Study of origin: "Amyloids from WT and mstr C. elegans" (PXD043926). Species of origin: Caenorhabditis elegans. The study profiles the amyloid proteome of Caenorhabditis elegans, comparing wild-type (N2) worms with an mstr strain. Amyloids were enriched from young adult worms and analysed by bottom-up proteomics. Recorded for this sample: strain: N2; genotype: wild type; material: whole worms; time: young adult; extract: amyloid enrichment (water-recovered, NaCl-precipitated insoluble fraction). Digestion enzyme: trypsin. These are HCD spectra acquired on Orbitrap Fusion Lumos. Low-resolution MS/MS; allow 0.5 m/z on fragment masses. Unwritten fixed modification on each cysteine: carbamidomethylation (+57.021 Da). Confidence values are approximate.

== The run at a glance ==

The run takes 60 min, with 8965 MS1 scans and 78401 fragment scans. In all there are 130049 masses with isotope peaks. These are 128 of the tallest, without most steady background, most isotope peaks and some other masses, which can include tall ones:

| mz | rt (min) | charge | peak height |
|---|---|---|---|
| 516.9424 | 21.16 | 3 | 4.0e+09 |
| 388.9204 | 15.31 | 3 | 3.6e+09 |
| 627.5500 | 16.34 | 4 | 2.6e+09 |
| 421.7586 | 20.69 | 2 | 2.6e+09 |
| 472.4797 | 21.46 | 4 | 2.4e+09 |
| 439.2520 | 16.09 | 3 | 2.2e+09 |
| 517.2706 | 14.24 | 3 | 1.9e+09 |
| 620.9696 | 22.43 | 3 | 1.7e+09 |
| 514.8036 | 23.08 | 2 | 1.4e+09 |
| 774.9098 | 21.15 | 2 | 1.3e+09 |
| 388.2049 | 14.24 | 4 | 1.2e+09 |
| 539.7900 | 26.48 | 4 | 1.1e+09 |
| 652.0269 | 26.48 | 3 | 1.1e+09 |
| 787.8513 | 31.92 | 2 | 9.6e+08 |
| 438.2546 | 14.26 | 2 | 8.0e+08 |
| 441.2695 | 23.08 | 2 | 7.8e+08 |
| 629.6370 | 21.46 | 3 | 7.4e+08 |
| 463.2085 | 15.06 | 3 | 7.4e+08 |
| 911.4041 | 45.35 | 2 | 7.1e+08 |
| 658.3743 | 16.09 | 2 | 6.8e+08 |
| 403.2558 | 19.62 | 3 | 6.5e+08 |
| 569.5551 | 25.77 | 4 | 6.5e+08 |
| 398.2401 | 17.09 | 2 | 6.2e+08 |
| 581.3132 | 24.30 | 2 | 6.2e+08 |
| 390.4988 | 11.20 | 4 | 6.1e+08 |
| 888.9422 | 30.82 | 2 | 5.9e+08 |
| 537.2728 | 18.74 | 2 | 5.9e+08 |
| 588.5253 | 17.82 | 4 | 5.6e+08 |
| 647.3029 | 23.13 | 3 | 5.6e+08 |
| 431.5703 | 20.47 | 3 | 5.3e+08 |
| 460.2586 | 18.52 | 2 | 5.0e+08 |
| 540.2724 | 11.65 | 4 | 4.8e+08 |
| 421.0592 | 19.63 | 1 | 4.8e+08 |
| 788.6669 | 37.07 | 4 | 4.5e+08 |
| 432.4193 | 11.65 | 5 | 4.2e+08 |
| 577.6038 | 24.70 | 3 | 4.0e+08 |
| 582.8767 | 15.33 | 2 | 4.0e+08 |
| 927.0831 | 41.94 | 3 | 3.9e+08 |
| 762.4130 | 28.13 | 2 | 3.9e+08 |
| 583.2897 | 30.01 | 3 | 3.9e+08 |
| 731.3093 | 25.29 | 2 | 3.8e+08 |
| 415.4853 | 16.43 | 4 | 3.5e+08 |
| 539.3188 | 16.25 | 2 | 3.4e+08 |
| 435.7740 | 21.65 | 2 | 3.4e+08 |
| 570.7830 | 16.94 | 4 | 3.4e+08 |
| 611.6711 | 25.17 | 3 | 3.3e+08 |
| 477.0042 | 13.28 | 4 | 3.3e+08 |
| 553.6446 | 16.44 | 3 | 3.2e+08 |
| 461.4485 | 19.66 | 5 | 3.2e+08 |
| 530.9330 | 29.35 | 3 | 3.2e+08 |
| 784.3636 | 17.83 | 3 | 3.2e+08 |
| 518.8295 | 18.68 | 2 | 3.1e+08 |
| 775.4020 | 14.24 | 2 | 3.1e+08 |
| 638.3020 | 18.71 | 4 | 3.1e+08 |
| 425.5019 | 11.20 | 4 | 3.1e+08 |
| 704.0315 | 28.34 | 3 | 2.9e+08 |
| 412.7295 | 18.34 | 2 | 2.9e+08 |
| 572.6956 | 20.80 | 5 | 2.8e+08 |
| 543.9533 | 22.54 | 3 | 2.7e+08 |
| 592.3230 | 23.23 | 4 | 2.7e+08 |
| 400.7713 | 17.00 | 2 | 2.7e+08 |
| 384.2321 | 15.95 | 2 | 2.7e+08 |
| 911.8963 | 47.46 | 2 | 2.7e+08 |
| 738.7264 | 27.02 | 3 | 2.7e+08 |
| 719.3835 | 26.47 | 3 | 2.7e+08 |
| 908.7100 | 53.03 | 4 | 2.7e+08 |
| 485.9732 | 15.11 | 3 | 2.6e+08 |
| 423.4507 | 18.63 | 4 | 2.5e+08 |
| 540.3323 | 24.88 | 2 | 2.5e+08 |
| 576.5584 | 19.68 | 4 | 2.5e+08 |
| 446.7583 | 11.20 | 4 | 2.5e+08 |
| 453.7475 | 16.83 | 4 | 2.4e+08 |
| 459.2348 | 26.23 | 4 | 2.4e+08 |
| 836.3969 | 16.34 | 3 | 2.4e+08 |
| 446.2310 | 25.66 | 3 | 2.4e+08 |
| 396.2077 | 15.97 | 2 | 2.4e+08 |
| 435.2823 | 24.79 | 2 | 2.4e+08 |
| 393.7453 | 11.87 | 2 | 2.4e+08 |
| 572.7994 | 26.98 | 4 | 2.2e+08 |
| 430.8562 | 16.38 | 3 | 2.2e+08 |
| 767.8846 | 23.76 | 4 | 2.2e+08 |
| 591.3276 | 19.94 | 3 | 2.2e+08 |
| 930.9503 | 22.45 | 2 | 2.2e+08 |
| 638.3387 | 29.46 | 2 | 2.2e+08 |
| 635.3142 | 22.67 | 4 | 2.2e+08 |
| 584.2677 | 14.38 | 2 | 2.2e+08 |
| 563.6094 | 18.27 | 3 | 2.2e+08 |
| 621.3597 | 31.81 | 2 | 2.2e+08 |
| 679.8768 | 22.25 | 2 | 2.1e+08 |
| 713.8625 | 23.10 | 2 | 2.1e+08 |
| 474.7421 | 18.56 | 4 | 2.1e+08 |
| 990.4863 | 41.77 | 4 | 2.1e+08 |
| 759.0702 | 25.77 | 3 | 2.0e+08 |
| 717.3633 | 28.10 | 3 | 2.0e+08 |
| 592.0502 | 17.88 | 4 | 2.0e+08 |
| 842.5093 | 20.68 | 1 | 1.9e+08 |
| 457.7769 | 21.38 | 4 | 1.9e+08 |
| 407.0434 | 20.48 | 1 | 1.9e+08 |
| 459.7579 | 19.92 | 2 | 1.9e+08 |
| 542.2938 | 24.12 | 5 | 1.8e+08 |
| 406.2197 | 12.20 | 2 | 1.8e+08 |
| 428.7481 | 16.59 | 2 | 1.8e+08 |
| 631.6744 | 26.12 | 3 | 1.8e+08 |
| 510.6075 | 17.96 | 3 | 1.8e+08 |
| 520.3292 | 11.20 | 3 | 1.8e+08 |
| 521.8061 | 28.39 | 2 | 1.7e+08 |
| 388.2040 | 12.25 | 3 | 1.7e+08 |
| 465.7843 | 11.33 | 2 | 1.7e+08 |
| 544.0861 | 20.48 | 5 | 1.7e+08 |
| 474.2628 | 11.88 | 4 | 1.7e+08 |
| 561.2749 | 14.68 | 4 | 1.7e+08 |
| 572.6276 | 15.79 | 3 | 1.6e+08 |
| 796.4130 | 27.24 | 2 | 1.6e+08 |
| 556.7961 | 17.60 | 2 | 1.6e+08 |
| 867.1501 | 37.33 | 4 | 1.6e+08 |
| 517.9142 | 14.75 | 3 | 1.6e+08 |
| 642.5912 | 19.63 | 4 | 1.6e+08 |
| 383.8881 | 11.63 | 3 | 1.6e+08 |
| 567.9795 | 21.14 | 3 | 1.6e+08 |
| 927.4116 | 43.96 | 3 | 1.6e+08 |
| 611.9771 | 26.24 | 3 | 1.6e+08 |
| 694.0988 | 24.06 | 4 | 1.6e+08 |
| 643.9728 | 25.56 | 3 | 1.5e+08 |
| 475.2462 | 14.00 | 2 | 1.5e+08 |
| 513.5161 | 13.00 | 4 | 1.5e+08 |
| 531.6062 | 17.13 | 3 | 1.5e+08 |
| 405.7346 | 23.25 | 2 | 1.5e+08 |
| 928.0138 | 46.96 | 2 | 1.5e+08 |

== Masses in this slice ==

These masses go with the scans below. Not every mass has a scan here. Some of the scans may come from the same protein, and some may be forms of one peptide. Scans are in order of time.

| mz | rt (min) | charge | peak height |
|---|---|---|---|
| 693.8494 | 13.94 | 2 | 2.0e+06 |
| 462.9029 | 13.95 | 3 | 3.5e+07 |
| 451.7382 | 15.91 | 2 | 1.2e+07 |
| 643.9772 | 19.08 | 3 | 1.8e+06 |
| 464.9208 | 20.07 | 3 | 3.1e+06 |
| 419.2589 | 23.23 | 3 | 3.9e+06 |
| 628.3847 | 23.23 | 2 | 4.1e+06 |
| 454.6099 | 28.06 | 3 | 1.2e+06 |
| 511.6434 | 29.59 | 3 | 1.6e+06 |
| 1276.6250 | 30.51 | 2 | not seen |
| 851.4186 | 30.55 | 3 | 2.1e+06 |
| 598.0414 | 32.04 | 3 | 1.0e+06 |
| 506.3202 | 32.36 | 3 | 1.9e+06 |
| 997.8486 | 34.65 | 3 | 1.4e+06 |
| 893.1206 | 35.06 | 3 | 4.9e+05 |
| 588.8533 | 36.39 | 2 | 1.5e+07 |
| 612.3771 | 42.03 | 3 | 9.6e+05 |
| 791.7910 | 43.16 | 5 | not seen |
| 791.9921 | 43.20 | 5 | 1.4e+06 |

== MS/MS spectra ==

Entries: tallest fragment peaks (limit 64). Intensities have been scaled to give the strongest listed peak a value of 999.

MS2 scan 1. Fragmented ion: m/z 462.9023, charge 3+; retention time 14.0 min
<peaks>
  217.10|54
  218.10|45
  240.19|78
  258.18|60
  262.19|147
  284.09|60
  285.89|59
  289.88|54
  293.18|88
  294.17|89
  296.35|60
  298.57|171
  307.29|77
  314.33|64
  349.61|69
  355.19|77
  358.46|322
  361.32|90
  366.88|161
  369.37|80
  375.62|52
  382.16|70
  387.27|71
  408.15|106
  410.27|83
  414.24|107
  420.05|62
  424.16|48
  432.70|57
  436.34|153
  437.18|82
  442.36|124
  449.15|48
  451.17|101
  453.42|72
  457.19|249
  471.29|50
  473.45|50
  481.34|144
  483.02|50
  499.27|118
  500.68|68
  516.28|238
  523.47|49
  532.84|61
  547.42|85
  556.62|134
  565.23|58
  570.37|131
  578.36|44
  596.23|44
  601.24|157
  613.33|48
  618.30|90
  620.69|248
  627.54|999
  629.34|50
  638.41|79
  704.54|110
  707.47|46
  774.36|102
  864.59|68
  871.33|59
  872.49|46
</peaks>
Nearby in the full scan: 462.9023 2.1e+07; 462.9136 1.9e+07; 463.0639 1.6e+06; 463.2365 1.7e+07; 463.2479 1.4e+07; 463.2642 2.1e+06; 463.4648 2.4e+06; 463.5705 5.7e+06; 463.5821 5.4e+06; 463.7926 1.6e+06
Peptide candidates: {"WKSNPFGGASHAK": "99%"}
Fragment ions:
  314.33 y7²⁺
  355.19 y3
  358.46 y11³⁺
  436.34 y9²⁺
  442.36 y4
  457.19 precursor-H2O³⁺
  473.45 b9²⁺
  499.27 b4-NH3
  516.28 b4
  570.37 y6
  601.24 y12²⁺
  613.33 b5
  627.54 y7
  774.36 y8

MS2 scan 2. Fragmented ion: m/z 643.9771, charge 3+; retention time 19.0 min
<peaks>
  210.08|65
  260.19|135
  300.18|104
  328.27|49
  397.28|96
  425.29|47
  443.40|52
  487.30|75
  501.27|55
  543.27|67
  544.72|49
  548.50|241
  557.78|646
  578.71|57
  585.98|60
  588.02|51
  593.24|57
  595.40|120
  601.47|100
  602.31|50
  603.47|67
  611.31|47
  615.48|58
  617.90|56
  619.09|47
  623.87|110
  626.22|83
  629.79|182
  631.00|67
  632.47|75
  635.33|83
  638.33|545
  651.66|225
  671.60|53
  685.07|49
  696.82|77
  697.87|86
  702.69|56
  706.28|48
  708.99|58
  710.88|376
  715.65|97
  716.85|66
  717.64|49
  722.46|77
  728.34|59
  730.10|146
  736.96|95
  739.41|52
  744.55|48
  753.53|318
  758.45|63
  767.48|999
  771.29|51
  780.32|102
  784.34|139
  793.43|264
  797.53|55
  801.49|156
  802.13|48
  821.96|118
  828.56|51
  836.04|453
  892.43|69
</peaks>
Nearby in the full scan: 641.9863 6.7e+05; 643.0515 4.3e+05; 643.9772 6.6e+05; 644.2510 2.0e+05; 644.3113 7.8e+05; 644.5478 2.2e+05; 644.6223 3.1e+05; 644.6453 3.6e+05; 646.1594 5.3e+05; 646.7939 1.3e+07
Peptide candidates: not identified

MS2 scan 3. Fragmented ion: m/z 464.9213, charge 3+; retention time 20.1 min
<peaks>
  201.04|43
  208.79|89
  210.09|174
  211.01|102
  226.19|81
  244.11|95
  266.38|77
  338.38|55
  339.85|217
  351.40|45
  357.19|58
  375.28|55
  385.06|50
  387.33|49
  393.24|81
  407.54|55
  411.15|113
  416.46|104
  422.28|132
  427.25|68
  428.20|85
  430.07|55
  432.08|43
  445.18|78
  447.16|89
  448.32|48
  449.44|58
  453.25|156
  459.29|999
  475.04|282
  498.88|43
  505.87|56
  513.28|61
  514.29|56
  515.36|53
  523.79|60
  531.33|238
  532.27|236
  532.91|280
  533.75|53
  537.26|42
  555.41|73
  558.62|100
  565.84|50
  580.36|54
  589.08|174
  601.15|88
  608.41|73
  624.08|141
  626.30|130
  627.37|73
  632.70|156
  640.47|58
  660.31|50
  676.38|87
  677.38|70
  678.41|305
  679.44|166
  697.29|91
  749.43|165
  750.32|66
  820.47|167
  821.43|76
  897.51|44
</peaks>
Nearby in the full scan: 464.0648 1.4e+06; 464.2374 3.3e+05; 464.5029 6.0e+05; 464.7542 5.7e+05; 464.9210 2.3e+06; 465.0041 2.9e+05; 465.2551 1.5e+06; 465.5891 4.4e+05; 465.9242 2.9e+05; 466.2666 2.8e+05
Peptide candidates: {"ESLDKAAFDRLK": "99%"}
Fragment ions:
  208.79 y3²⁺
  339.85 y5²⁺
  375.28 y6²⁺
  393.24 y10³⁺
  427.25 b4-H2O
  445.18 b4
  459.29 precursor-H2O³⁺
  475.04 y8²⁺
  513.28 y4-H2O
  531.33 y4
  589.08 y10²⁺
  624.08 b11²⁺
  626.30 b6-H2O
  632.70 y11²⁺
  678.41 y5
  679.44 y5 M+1
  749.43 y6
  750.32 y6 M+1
  820.47 y7
  821.43 y7 M+1

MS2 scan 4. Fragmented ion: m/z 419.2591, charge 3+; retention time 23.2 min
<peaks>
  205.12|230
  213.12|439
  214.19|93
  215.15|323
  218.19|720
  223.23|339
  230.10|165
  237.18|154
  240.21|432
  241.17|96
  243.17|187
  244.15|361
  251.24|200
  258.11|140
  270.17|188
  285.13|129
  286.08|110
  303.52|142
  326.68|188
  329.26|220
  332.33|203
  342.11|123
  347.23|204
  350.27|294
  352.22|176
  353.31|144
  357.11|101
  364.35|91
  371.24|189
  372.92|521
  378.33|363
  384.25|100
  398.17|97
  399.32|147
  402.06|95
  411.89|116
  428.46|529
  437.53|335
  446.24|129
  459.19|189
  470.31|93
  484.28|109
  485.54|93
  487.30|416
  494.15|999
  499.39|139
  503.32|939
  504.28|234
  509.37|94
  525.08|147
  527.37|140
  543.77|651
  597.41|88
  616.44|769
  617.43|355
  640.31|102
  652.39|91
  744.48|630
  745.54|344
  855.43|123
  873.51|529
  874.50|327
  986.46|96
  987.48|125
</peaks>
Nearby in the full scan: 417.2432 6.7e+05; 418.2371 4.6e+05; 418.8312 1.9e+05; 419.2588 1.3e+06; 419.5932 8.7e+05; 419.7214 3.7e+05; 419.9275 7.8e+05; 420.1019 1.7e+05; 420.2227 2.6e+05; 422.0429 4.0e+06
Peptide candidates: {"GIVLEKIGVEAK": "99%"}
Fragment ions:
  218.19 y2
  270.17 b3
  329.26 y3-H2O
  347.23 y3
  372.92 y7²⁺
  437.53 y8²⁺
  446.24 y4
  494.15 y9²⁺
  503.32 y5
  504.28 y5 M+1
  543.77 y10²⁺
  616.44 y6
  617.43 y6 M+1
  744.48 y7
  745.54 y7 M+1
  873.51 y8
  874.50 y8 M+1

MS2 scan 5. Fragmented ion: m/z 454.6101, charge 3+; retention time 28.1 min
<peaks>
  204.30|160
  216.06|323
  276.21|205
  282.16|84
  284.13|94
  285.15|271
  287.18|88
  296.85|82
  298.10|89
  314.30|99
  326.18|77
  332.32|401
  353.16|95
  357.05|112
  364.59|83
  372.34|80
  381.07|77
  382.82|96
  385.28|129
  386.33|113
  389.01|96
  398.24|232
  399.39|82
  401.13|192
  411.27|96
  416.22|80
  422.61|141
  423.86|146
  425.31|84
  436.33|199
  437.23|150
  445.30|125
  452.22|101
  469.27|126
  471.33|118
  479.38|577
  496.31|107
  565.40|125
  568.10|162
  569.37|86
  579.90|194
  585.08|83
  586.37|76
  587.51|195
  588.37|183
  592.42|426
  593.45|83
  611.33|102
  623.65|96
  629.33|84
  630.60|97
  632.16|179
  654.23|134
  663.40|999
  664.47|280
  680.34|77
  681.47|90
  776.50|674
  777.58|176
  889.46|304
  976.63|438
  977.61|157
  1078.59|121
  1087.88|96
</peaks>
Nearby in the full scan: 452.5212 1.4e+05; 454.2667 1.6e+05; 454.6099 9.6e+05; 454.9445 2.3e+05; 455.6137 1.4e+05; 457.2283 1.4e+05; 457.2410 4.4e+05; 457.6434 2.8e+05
Peptide candidates: {"VANTSLIALFKGK": "99%"}
Fragment ions:
  285.15 b3
  296.85 y5²⁺
  326.18 y9³⁺
  332.32 y3 or y6²⁺
  389.01 y7²⁺
  398.24 y11³⁺
  445.30 y8²⁺ or a5
  479.38 y4
  579.90 b11²⁺
  586.37 b6
  592.42 y5
  593.45 y5 M+1
  632.16 y12²⁺
  663.40 y6
  664.47 y6 M+1
  776.50 y7
  777.58 y7 M+1
  889.46 y8
  976.63 y9
  977.61 y9 M+1

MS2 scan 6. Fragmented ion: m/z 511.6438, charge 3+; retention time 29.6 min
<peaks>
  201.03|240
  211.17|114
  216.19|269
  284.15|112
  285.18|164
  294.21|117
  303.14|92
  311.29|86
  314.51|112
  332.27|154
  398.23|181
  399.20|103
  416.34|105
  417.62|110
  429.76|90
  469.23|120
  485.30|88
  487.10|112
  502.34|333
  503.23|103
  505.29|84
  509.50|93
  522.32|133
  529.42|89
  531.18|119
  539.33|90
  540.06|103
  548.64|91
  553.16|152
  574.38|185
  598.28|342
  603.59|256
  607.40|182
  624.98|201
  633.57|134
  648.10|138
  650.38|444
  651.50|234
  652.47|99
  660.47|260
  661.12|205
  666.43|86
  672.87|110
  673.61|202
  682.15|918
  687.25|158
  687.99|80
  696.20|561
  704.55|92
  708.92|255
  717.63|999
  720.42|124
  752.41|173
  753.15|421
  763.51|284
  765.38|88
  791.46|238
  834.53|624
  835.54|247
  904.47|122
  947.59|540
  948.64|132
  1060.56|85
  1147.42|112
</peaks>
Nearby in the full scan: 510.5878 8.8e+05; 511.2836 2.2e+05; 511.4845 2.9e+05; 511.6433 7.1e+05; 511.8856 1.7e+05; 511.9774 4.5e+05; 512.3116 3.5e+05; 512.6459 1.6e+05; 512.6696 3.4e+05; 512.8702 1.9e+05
Compared with scan 5, this peptide measures about 171.10 Da heavier. The peaks in common include that scan's b3. Shifted by that mass: that scan's y4 to 650.38 (y5 here), y5 to 763.51 (y6 here), y6 to 834.53 (y7 here), y7 to 947.59 (y8 here), y8 to 1060.56 (y9 here).
Peptide candidates: {"VANTSLIALFK[+43.0058]GKK": "80%", "VANTSLIALFKGK[+43.0058]K": "5%"}
These differ only in where the modification sits.
Fragment ions for the first candidate:
  285.18 b3
  332.27 y3
  485.30 y4-H2O
  531.18 y9²⁺
  574.38 y10²⁺
  624.98 y11²⁺
  650.38 y5
  651.50 y5 M+1
  682.15 y12²⁺
  717.63 y13²⁺
  763.51 y6
  834.53 y7
  835.54 y7 M+1
  947.59 y8
  948.64 y8 M+1
  1060.56 y9

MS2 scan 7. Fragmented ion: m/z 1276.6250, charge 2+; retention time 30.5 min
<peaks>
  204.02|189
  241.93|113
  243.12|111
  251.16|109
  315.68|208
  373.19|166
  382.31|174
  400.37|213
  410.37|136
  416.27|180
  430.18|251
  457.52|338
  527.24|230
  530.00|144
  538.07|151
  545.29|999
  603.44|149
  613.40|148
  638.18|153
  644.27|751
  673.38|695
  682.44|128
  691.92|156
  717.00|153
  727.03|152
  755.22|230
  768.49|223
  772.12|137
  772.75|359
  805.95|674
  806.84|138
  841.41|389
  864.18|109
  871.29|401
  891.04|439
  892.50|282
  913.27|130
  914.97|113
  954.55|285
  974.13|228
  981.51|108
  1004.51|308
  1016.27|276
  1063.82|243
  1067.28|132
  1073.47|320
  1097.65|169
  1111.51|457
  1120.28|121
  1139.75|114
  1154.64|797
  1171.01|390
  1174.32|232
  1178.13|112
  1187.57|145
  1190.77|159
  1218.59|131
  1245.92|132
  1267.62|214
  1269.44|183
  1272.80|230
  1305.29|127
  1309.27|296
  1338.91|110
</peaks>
Peptide candidates: {"[+42.0106]-SDAGGDVQVAPAAVAQGPMDKEGALR": "99%"}
Fragment ions:
  373.19 b4
  416.27 y4
  430.18 b5
  527.24 b6-H2O or y5-H2O
  545.29 y5 or b6
  644.27 b7
  673.38 y6
  755.22 b8-NH3
  772.12 b8
  805.95 y16²⁺
  841.41 y17²⁺
  871.29 b9
  891.04 y18²⁺
  1004.51 y20²⁺ or b21²⁺
  1016.27 y9
  1073.47 y10
  1097.65 b23²⁺
  1154.64 y24²⁺
  1267.62 precursor-H2O²⁺
  1272.80 y12

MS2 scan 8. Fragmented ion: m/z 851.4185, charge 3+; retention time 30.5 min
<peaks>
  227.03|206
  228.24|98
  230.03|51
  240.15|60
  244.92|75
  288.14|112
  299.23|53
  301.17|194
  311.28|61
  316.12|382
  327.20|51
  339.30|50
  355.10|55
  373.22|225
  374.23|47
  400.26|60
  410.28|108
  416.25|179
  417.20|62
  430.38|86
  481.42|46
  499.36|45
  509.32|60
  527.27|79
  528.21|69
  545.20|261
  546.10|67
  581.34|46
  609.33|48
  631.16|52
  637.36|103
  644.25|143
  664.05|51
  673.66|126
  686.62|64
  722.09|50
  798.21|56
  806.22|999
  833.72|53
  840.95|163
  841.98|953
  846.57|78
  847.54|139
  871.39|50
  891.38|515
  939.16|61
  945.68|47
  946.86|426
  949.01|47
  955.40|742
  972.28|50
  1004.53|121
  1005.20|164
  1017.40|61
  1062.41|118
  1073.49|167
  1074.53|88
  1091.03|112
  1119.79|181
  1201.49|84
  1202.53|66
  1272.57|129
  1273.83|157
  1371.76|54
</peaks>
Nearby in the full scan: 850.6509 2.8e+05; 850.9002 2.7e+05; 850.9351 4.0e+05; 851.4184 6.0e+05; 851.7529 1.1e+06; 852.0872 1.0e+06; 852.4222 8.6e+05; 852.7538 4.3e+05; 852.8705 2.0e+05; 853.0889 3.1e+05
Same neutral mass as scan 7, in a different charge state and at about the same time. Shared peaks include that scan's b7, b9, y4, y6, y10, y12, y16²⁺ and y18²⁺.
Peptide candidates: {"[+42.0106]-SDAGGDVQVAPAAVAQGPMDKEGALR": "99%"}
Fragment ions:
  227.03 b2-H2O
  244.92 b2
  288.14 y2 or a3
  316.12 b3
  355.10 b4-H2O
  373.22 b4
  374.23 b4 M+1
  416.25 y4
  417.20 y4 M+1
  430.38 b5
  545.20 y5 or b6
  644.25 b7
  673.66 y6
  686.62 y13²⁺
  722.09 y14²⁺
  806.22 y16²⁺
  871.39 b9
  891.38 y18²⁺
  955.40 y19²⁺
  1004.53 b21²⁺ or y20²⁺
  1062.41 y21²⁺
  1073.49 y10
  1074.53 y10 M+1
  1091.03 y22²⁺
  1201.49 y11
  1202.53 y11 M+1
  1272.57 y12
  1371.76 y13

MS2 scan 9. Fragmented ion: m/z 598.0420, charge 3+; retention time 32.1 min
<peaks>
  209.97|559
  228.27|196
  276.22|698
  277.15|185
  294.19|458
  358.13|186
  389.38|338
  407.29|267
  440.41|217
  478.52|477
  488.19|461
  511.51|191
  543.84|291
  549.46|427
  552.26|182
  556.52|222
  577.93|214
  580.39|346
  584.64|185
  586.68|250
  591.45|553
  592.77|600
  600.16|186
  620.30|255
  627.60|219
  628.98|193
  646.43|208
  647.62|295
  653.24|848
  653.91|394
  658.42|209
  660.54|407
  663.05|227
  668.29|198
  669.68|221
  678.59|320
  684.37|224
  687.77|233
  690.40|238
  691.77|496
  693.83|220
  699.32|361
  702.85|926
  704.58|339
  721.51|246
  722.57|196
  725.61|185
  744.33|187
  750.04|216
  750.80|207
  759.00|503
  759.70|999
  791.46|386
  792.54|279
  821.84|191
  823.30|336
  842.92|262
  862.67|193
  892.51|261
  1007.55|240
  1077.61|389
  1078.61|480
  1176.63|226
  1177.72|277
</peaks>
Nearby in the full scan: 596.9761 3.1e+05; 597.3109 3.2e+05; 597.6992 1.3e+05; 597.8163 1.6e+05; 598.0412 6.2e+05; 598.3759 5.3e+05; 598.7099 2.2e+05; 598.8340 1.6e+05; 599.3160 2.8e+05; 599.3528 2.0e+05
Peptide candidates: {"FKIVKVANTSLIALFK": "99%"}
Fragment ions:
  276.22 b2
  294.19 y2
  389.38 b3
  407.29 y3
  478.52 y4
  488.19 b4
  549.46 y15³⁺ or b15³⁺
  591.45 y5
  653.24 y12²⁺
  702.85 y13²⁺
  704.58 y6
  750.04 b14²⁺ or y14-H2O²⁺
  759.00 y14²⁺
  791.46 y7
  823.30 y15²⁺
  892.51 y8
  1077.61 y10
  1176.63 y11

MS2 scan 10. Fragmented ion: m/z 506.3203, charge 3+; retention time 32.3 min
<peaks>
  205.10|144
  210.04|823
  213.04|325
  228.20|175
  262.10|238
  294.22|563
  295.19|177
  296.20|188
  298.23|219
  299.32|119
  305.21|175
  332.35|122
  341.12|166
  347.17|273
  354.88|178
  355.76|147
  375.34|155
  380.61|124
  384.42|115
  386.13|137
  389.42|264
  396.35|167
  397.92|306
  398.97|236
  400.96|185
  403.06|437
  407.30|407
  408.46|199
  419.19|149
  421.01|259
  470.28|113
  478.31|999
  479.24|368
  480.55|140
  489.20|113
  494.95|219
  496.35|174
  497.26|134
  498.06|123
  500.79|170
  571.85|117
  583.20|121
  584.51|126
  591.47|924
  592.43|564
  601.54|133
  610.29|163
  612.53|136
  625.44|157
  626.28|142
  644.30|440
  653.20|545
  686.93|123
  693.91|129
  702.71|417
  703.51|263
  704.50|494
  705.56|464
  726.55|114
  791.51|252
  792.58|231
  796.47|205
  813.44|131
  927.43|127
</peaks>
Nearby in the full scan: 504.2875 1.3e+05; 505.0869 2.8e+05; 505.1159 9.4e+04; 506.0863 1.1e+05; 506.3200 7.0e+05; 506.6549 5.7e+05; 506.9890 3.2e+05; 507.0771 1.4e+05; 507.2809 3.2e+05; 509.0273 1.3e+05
Against scan 9, this peptide measures about 275.17 Da lighter. Shared peaks include scan 9's y2, y3, y4, y5, y6, y7, y12²⁺ and y13²⁺. Shifted by that mass: that scan's b4 to 213.04 (b2 here).
Peptide candidates: {"IVKVANTSLIALFK": "99%"}
Fragment ions:
  213.04 b2
  294.22 y2
  296.20 y5²⁺
  354.88 b7-H2O²⁺
  396.35 y7²⁺
  407.30 y3
  478.31 y4
  479.24 y4 M+1
  591.47 y5
  612.53 b12²⁺
  625.44 b6
  653.20 y12²⁺
  702.71 y13²⁺
  704.50 y6
  726.55 b7
  791.51 y7
  813.44 b8

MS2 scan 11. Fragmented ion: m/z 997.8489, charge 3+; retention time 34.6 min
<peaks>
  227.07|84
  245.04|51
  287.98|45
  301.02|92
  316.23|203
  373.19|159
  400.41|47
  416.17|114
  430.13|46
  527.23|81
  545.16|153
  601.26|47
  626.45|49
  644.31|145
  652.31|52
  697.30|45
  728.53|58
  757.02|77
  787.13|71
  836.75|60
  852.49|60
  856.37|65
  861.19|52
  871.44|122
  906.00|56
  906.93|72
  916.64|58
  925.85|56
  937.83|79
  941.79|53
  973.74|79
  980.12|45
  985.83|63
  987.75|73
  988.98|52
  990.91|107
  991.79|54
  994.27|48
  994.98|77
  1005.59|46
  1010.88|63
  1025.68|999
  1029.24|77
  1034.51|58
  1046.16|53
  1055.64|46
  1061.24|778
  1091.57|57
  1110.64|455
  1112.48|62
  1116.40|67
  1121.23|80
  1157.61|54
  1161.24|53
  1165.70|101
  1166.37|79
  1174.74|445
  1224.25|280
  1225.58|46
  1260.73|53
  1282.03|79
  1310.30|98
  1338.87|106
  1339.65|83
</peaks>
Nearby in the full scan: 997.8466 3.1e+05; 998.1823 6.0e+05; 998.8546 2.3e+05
Relative to scan 7, this peptide measures about 439.29 Da heavier. Recurring here: that scan's b4, b5, b7 and b9. Moved by the same mass, divided by the ion's charge: scan 7's y16²⁺ to 1025.68 (y20²⁺ here), y17²⁺ to 1061.24 (y21²⁺ here).
Peptide candidates: {"[+42.0106]-SDAGGDVQVAPAAVAQGPMDKEGALRAVLR": "99%"}
Fragment ions:
  227.07 b2-H2O
  245.04 b2
  316.23 b3
  373.19 b4
  430.13 b5
  527.23 b6-H2O
  545.16 b6
  644.31 b7
  728.53 y13²⁺
  757.02 y14²⁺
  871.44 b9
  906.00 y17²⁺
  941.79 y18²⁺
  1025.68 y20²⁺
  1061.24 y21²⁺
  1110.64 y22²⁺ or b12
  1165.70 y23-H2O²⁺
  1174.74 y23²⁺
  1224.25 y24²⁺
  1310.30 y26²⁺
  1338.87 y27²⁺

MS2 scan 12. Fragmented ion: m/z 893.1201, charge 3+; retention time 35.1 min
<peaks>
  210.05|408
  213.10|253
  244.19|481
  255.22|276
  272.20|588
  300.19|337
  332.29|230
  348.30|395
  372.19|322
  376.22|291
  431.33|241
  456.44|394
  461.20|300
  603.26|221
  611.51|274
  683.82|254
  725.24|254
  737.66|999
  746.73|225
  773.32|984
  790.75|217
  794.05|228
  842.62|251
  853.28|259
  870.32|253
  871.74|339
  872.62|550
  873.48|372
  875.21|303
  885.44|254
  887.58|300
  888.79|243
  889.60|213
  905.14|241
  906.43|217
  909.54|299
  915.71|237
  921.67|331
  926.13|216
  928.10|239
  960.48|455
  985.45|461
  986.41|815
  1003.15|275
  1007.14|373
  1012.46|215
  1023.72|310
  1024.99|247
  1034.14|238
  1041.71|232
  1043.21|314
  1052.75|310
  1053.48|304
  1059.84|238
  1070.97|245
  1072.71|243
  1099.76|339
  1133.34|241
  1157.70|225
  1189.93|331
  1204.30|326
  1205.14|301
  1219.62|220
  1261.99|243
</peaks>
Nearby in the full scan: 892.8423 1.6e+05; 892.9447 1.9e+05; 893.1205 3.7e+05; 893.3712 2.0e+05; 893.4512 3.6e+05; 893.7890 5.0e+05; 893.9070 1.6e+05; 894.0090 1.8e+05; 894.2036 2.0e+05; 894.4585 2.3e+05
Peptide candidates: {"WLNCGQTCLAPDYILVNSTVKPK": "99%"}
Fragment ions:
  244.19 y2
  272.20 a2
  300.19 b2
  372.19 y3
  737.66 y13²⁺
  773.32 y7
  790.75 b13²⁺
  872.62 y8
  873.48 y8 M+1
  909.54 y16²⁺
  960.48 y17²⁺
  985.45 y9
  1052.75 y19²⁺
  1053.48 b18²⁺
  1133.34 b9
  1189.93 y21²⁺
  1204.30 b10
  1205.14 b10 M+1

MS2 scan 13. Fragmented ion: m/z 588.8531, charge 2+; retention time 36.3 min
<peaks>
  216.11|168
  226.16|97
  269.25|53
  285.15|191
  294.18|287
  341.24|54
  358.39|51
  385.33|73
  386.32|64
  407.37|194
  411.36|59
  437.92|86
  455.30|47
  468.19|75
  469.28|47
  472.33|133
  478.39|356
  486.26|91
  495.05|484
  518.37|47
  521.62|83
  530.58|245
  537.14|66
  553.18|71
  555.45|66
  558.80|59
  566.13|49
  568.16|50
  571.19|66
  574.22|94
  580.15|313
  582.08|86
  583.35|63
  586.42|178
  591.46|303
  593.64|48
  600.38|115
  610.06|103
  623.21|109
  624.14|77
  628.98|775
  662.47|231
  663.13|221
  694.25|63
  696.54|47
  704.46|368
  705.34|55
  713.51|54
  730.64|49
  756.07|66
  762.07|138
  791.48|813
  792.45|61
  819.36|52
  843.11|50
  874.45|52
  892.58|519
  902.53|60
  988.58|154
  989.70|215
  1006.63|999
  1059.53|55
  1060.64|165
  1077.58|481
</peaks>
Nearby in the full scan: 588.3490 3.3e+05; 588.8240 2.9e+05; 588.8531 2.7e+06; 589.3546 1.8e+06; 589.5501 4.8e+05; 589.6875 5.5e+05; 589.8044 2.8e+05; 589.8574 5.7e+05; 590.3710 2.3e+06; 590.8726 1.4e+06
Relative to scan 5, this peptide measures about 185.12 Da lighter. The peaks in common include that scan's b3 and b6. Moved by the same mass: that scan's y4 to 294.18 (y2 here), y5 to 407.37 (y3 here), y6 to 478.39 (y4 here), y7 to 591.46 (y5 here), y8 to 704.46 (y6 here).
Peptide candidates: {"VANTSLIALFK": "99%"}
Fragment ions:
  285.15 b3
  294.18 y2
  407.37 y3
  437.92 y8-H2O²⁺
  455.30 b5-H2O
  478.39 y4
  530.58 y10-H2O²⁺
  580.15 precursor-H2O²⁺
  586.42 b6
  591.46 y5
  704.46 y6
  705.34 y6 M+1
  791.48 y7
  792.45 y7 M+1
  892.58 y8
  988.58 y9-H2O
  1006.63 y9
  1060.64 y10-NH3
  1077.58 y10

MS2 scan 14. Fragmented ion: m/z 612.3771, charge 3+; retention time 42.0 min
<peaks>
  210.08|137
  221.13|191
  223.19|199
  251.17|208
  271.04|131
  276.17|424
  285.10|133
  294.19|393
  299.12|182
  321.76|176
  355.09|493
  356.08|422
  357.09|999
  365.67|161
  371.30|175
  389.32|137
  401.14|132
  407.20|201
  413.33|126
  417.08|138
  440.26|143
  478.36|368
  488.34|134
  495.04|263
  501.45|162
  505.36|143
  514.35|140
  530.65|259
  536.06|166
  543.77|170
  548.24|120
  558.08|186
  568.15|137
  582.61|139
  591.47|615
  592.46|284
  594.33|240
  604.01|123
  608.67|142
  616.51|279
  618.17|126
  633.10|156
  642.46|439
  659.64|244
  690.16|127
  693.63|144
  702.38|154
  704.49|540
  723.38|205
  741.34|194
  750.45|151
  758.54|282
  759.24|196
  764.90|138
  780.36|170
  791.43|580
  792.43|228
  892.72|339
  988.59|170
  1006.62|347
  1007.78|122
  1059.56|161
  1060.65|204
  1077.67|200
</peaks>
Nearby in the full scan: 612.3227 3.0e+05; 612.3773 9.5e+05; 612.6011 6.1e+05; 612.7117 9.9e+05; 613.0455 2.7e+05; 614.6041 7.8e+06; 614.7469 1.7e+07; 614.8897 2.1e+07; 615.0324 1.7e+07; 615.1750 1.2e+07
Against scan 9, the neutral mass is about 43.01 Da heavier. Shared peaks include scan 9's y2, y3, y4, y5, y6, y7, y8 and y10.
Peptide candidates: {"FKIVK[+43.0058]VANTSLIALFK": "75%", "FK[+43.0058]IVKVANTSLIALFK": "15%"}
These differ only in where the modification sits.
Fragment ions for the first candidate:
  276.17 b2
  294.19 y2
  371.30 b3-H2O
  389.32 b3
  407.20 y3
  478.36 y4
  488.34 b4
  591.47 y5
  592.46 y5 M+1
  642.46 b5-NH3
  704.49 y6
  758.54 b6
  791.43 y7
  792.43 y7 M+1
  892.72 y8
  1006.62 y9
  1007.78 y9 M+1
  1060.65 y10-NH3
  1077.67 y10

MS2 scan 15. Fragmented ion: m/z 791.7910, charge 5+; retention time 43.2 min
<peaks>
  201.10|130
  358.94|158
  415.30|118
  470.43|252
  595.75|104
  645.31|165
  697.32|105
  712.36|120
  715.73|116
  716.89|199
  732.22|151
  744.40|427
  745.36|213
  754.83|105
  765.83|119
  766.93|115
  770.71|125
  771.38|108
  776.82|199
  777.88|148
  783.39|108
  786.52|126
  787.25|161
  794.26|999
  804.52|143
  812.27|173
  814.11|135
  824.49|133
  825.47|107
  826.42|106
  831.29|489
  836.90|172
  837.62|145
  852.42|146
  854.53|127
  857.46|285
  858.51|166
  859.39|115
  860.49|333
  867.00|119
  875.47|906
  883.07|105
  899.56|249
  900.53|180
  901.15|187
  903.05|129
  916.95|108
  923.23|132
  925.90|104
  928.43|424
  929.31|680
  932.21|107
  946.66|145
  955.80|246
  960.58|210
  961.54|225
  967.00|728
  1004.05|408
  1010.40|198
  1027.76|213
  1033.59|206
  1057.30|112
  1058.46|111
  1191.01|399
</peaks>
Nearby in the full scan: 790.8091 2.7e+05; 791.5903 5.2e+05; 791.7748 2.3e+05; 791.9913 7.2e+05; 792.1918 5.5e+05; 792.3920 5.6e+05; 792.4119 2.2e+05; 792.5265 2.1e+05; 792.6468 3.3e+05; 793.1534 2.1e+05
Peptide candidates: {"EAHFCVLAENCDEPQYVKLVETLCAEHQIPLIK selected as M+1": "60%", "EAHFCVLAENCDEPQYVKLVETLCAEHQ[+0.9840]IPLIK": "25%"}
Either deamidation, or the instrument picked a heavier isotope.
Fragment ions for the first candidate:
  201.10 b2
  470.43 y4
  645.31 b5
  744.40 b6
  745.36 b6 M+1
  794.26 y20³⁺
  836.90 b14²⁺ or y21³⁺
  857.46 b7
  858.51 b7 M+1
  875.47 y22³⁺
  901.15 b15²⁺
  928.43 b8
  946.66 y16²⁺
  1033.59 y26³⁺

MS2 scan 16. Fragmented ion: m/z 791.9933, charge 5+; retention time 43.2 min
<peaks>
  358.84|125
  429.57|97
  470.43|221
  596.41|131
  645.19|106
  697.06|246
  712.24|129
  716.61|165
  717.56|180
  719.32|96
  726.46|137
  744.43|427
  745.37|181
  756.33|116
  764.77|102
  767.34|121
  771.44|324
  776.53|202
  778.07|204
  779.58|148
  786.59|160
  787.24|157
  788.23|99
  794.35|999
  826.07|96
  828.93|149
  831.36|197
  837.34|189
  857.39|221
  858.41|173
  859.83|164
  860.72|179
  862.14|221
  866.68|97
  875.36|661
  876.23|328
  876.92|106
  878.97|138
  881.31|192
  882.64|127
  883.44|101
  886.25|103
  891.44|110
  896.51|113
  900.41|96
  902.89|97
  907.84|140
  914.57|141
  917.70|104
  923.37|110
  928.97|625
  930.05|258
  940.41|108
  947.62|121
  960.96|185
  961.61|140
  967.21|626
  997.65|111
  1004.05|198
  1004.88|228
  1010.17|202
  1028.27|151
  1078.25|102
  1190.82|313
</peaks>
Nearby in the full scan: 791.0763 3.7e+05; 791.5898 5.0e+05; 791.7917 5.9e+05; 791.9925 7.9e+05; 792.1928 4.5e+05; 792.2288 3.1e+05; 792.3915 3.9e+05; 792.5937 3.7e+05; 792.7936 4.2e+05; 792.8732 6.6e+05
Peptide candidates: {"EAHFCVLAENCDEPQYVKLVETLCAEHQIPLIK selected as M+2": "90%"}
Fragment ions:
  429.57 b7²⁺
  470.43 y4
  645.19 b5
  726.46 b6-H2O
  744.43 b6
  745.37 b6 M+1
  857.39 b7
  875.36 y22³⁺
  928.97 y23³⁺

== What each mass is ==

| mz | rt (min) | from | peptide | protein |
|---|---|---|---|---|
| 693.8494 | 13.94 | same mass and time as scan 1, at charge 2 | WKSNPFGGASHAK | rps-23 |
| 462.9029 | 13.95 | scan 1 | WKSNPFGGASHAK | rps-23 |
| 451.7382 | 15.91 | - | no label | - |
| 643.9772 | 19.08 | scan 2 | no label | - |
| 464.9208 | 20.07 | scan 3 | ESLDKAAFDRLK | acer-1 |
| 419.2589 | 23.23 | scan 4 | GIVLEKIGVEAK | rps-23 |
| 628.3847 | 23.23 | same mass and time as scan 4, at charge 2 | GIVLEKIGVEAK | rps-23 |
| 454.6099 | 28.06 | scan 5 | VANTSLIALFKGK | rps-23 |
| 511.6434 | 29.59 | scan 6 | VANTSLIALFK[+43.0058]GKK (site uncertain) | rps-23 |
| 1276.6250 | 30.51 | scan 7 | [+42.0106]-SDAGGDVQVAPAAVAQGPMDKEGALR | rps-12 |
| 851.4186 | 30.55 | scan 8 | [+42.0106]-SDAGGDVQVAPAAVAQGPMDKEGALR | rps-12 |
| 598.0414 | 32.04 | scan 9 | FKIVKVANTSLIALFK | rps-23 |
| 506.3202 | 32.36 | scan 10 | IVKVANTSLIALFK | rps-23 |
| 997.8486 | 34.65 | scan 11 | [+42.0106]-SDAGGDVQVAPAAVAQGPMDKEGALRAVLR | rps-12 |
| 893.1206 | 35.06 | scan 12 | WLNCGQTCLAPDYILVNSTVKPK | alh-4 |
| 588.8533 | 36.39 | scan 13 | VANTSLIALFK | rps-23 |
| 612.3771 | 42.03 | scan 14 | FKIVK[+43.0058]VANTSLIALFK (site uncertain) | rps-23 |
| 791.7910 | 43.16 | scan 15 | EAHFCVLAENCDEPQYVKLVETLCAEHQIPLIK selected as M+1 (uncertain) | rps-12 |
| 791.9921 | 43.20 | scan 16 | EAHFCVLAENCDEPQYVKLVETLCAEHQIPLIK selected as M+2 | rps-12 |

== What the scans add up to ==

- Scans 1, 4, 5, 6, 9, 10, 13 and 14: 7 peptides of Small ribosomal subunit protein uS12 (rps-23, Q19877). These scans cover residues 36-60 and 120-138 of its 143 residues.
- Scans 7, 8, 11, 15 and 16: 3 peptides of Small ribosomal subunit protein eS12 (rps-12, P49196). These scans cover residues 2-31 and 54-86 of its 140 residues.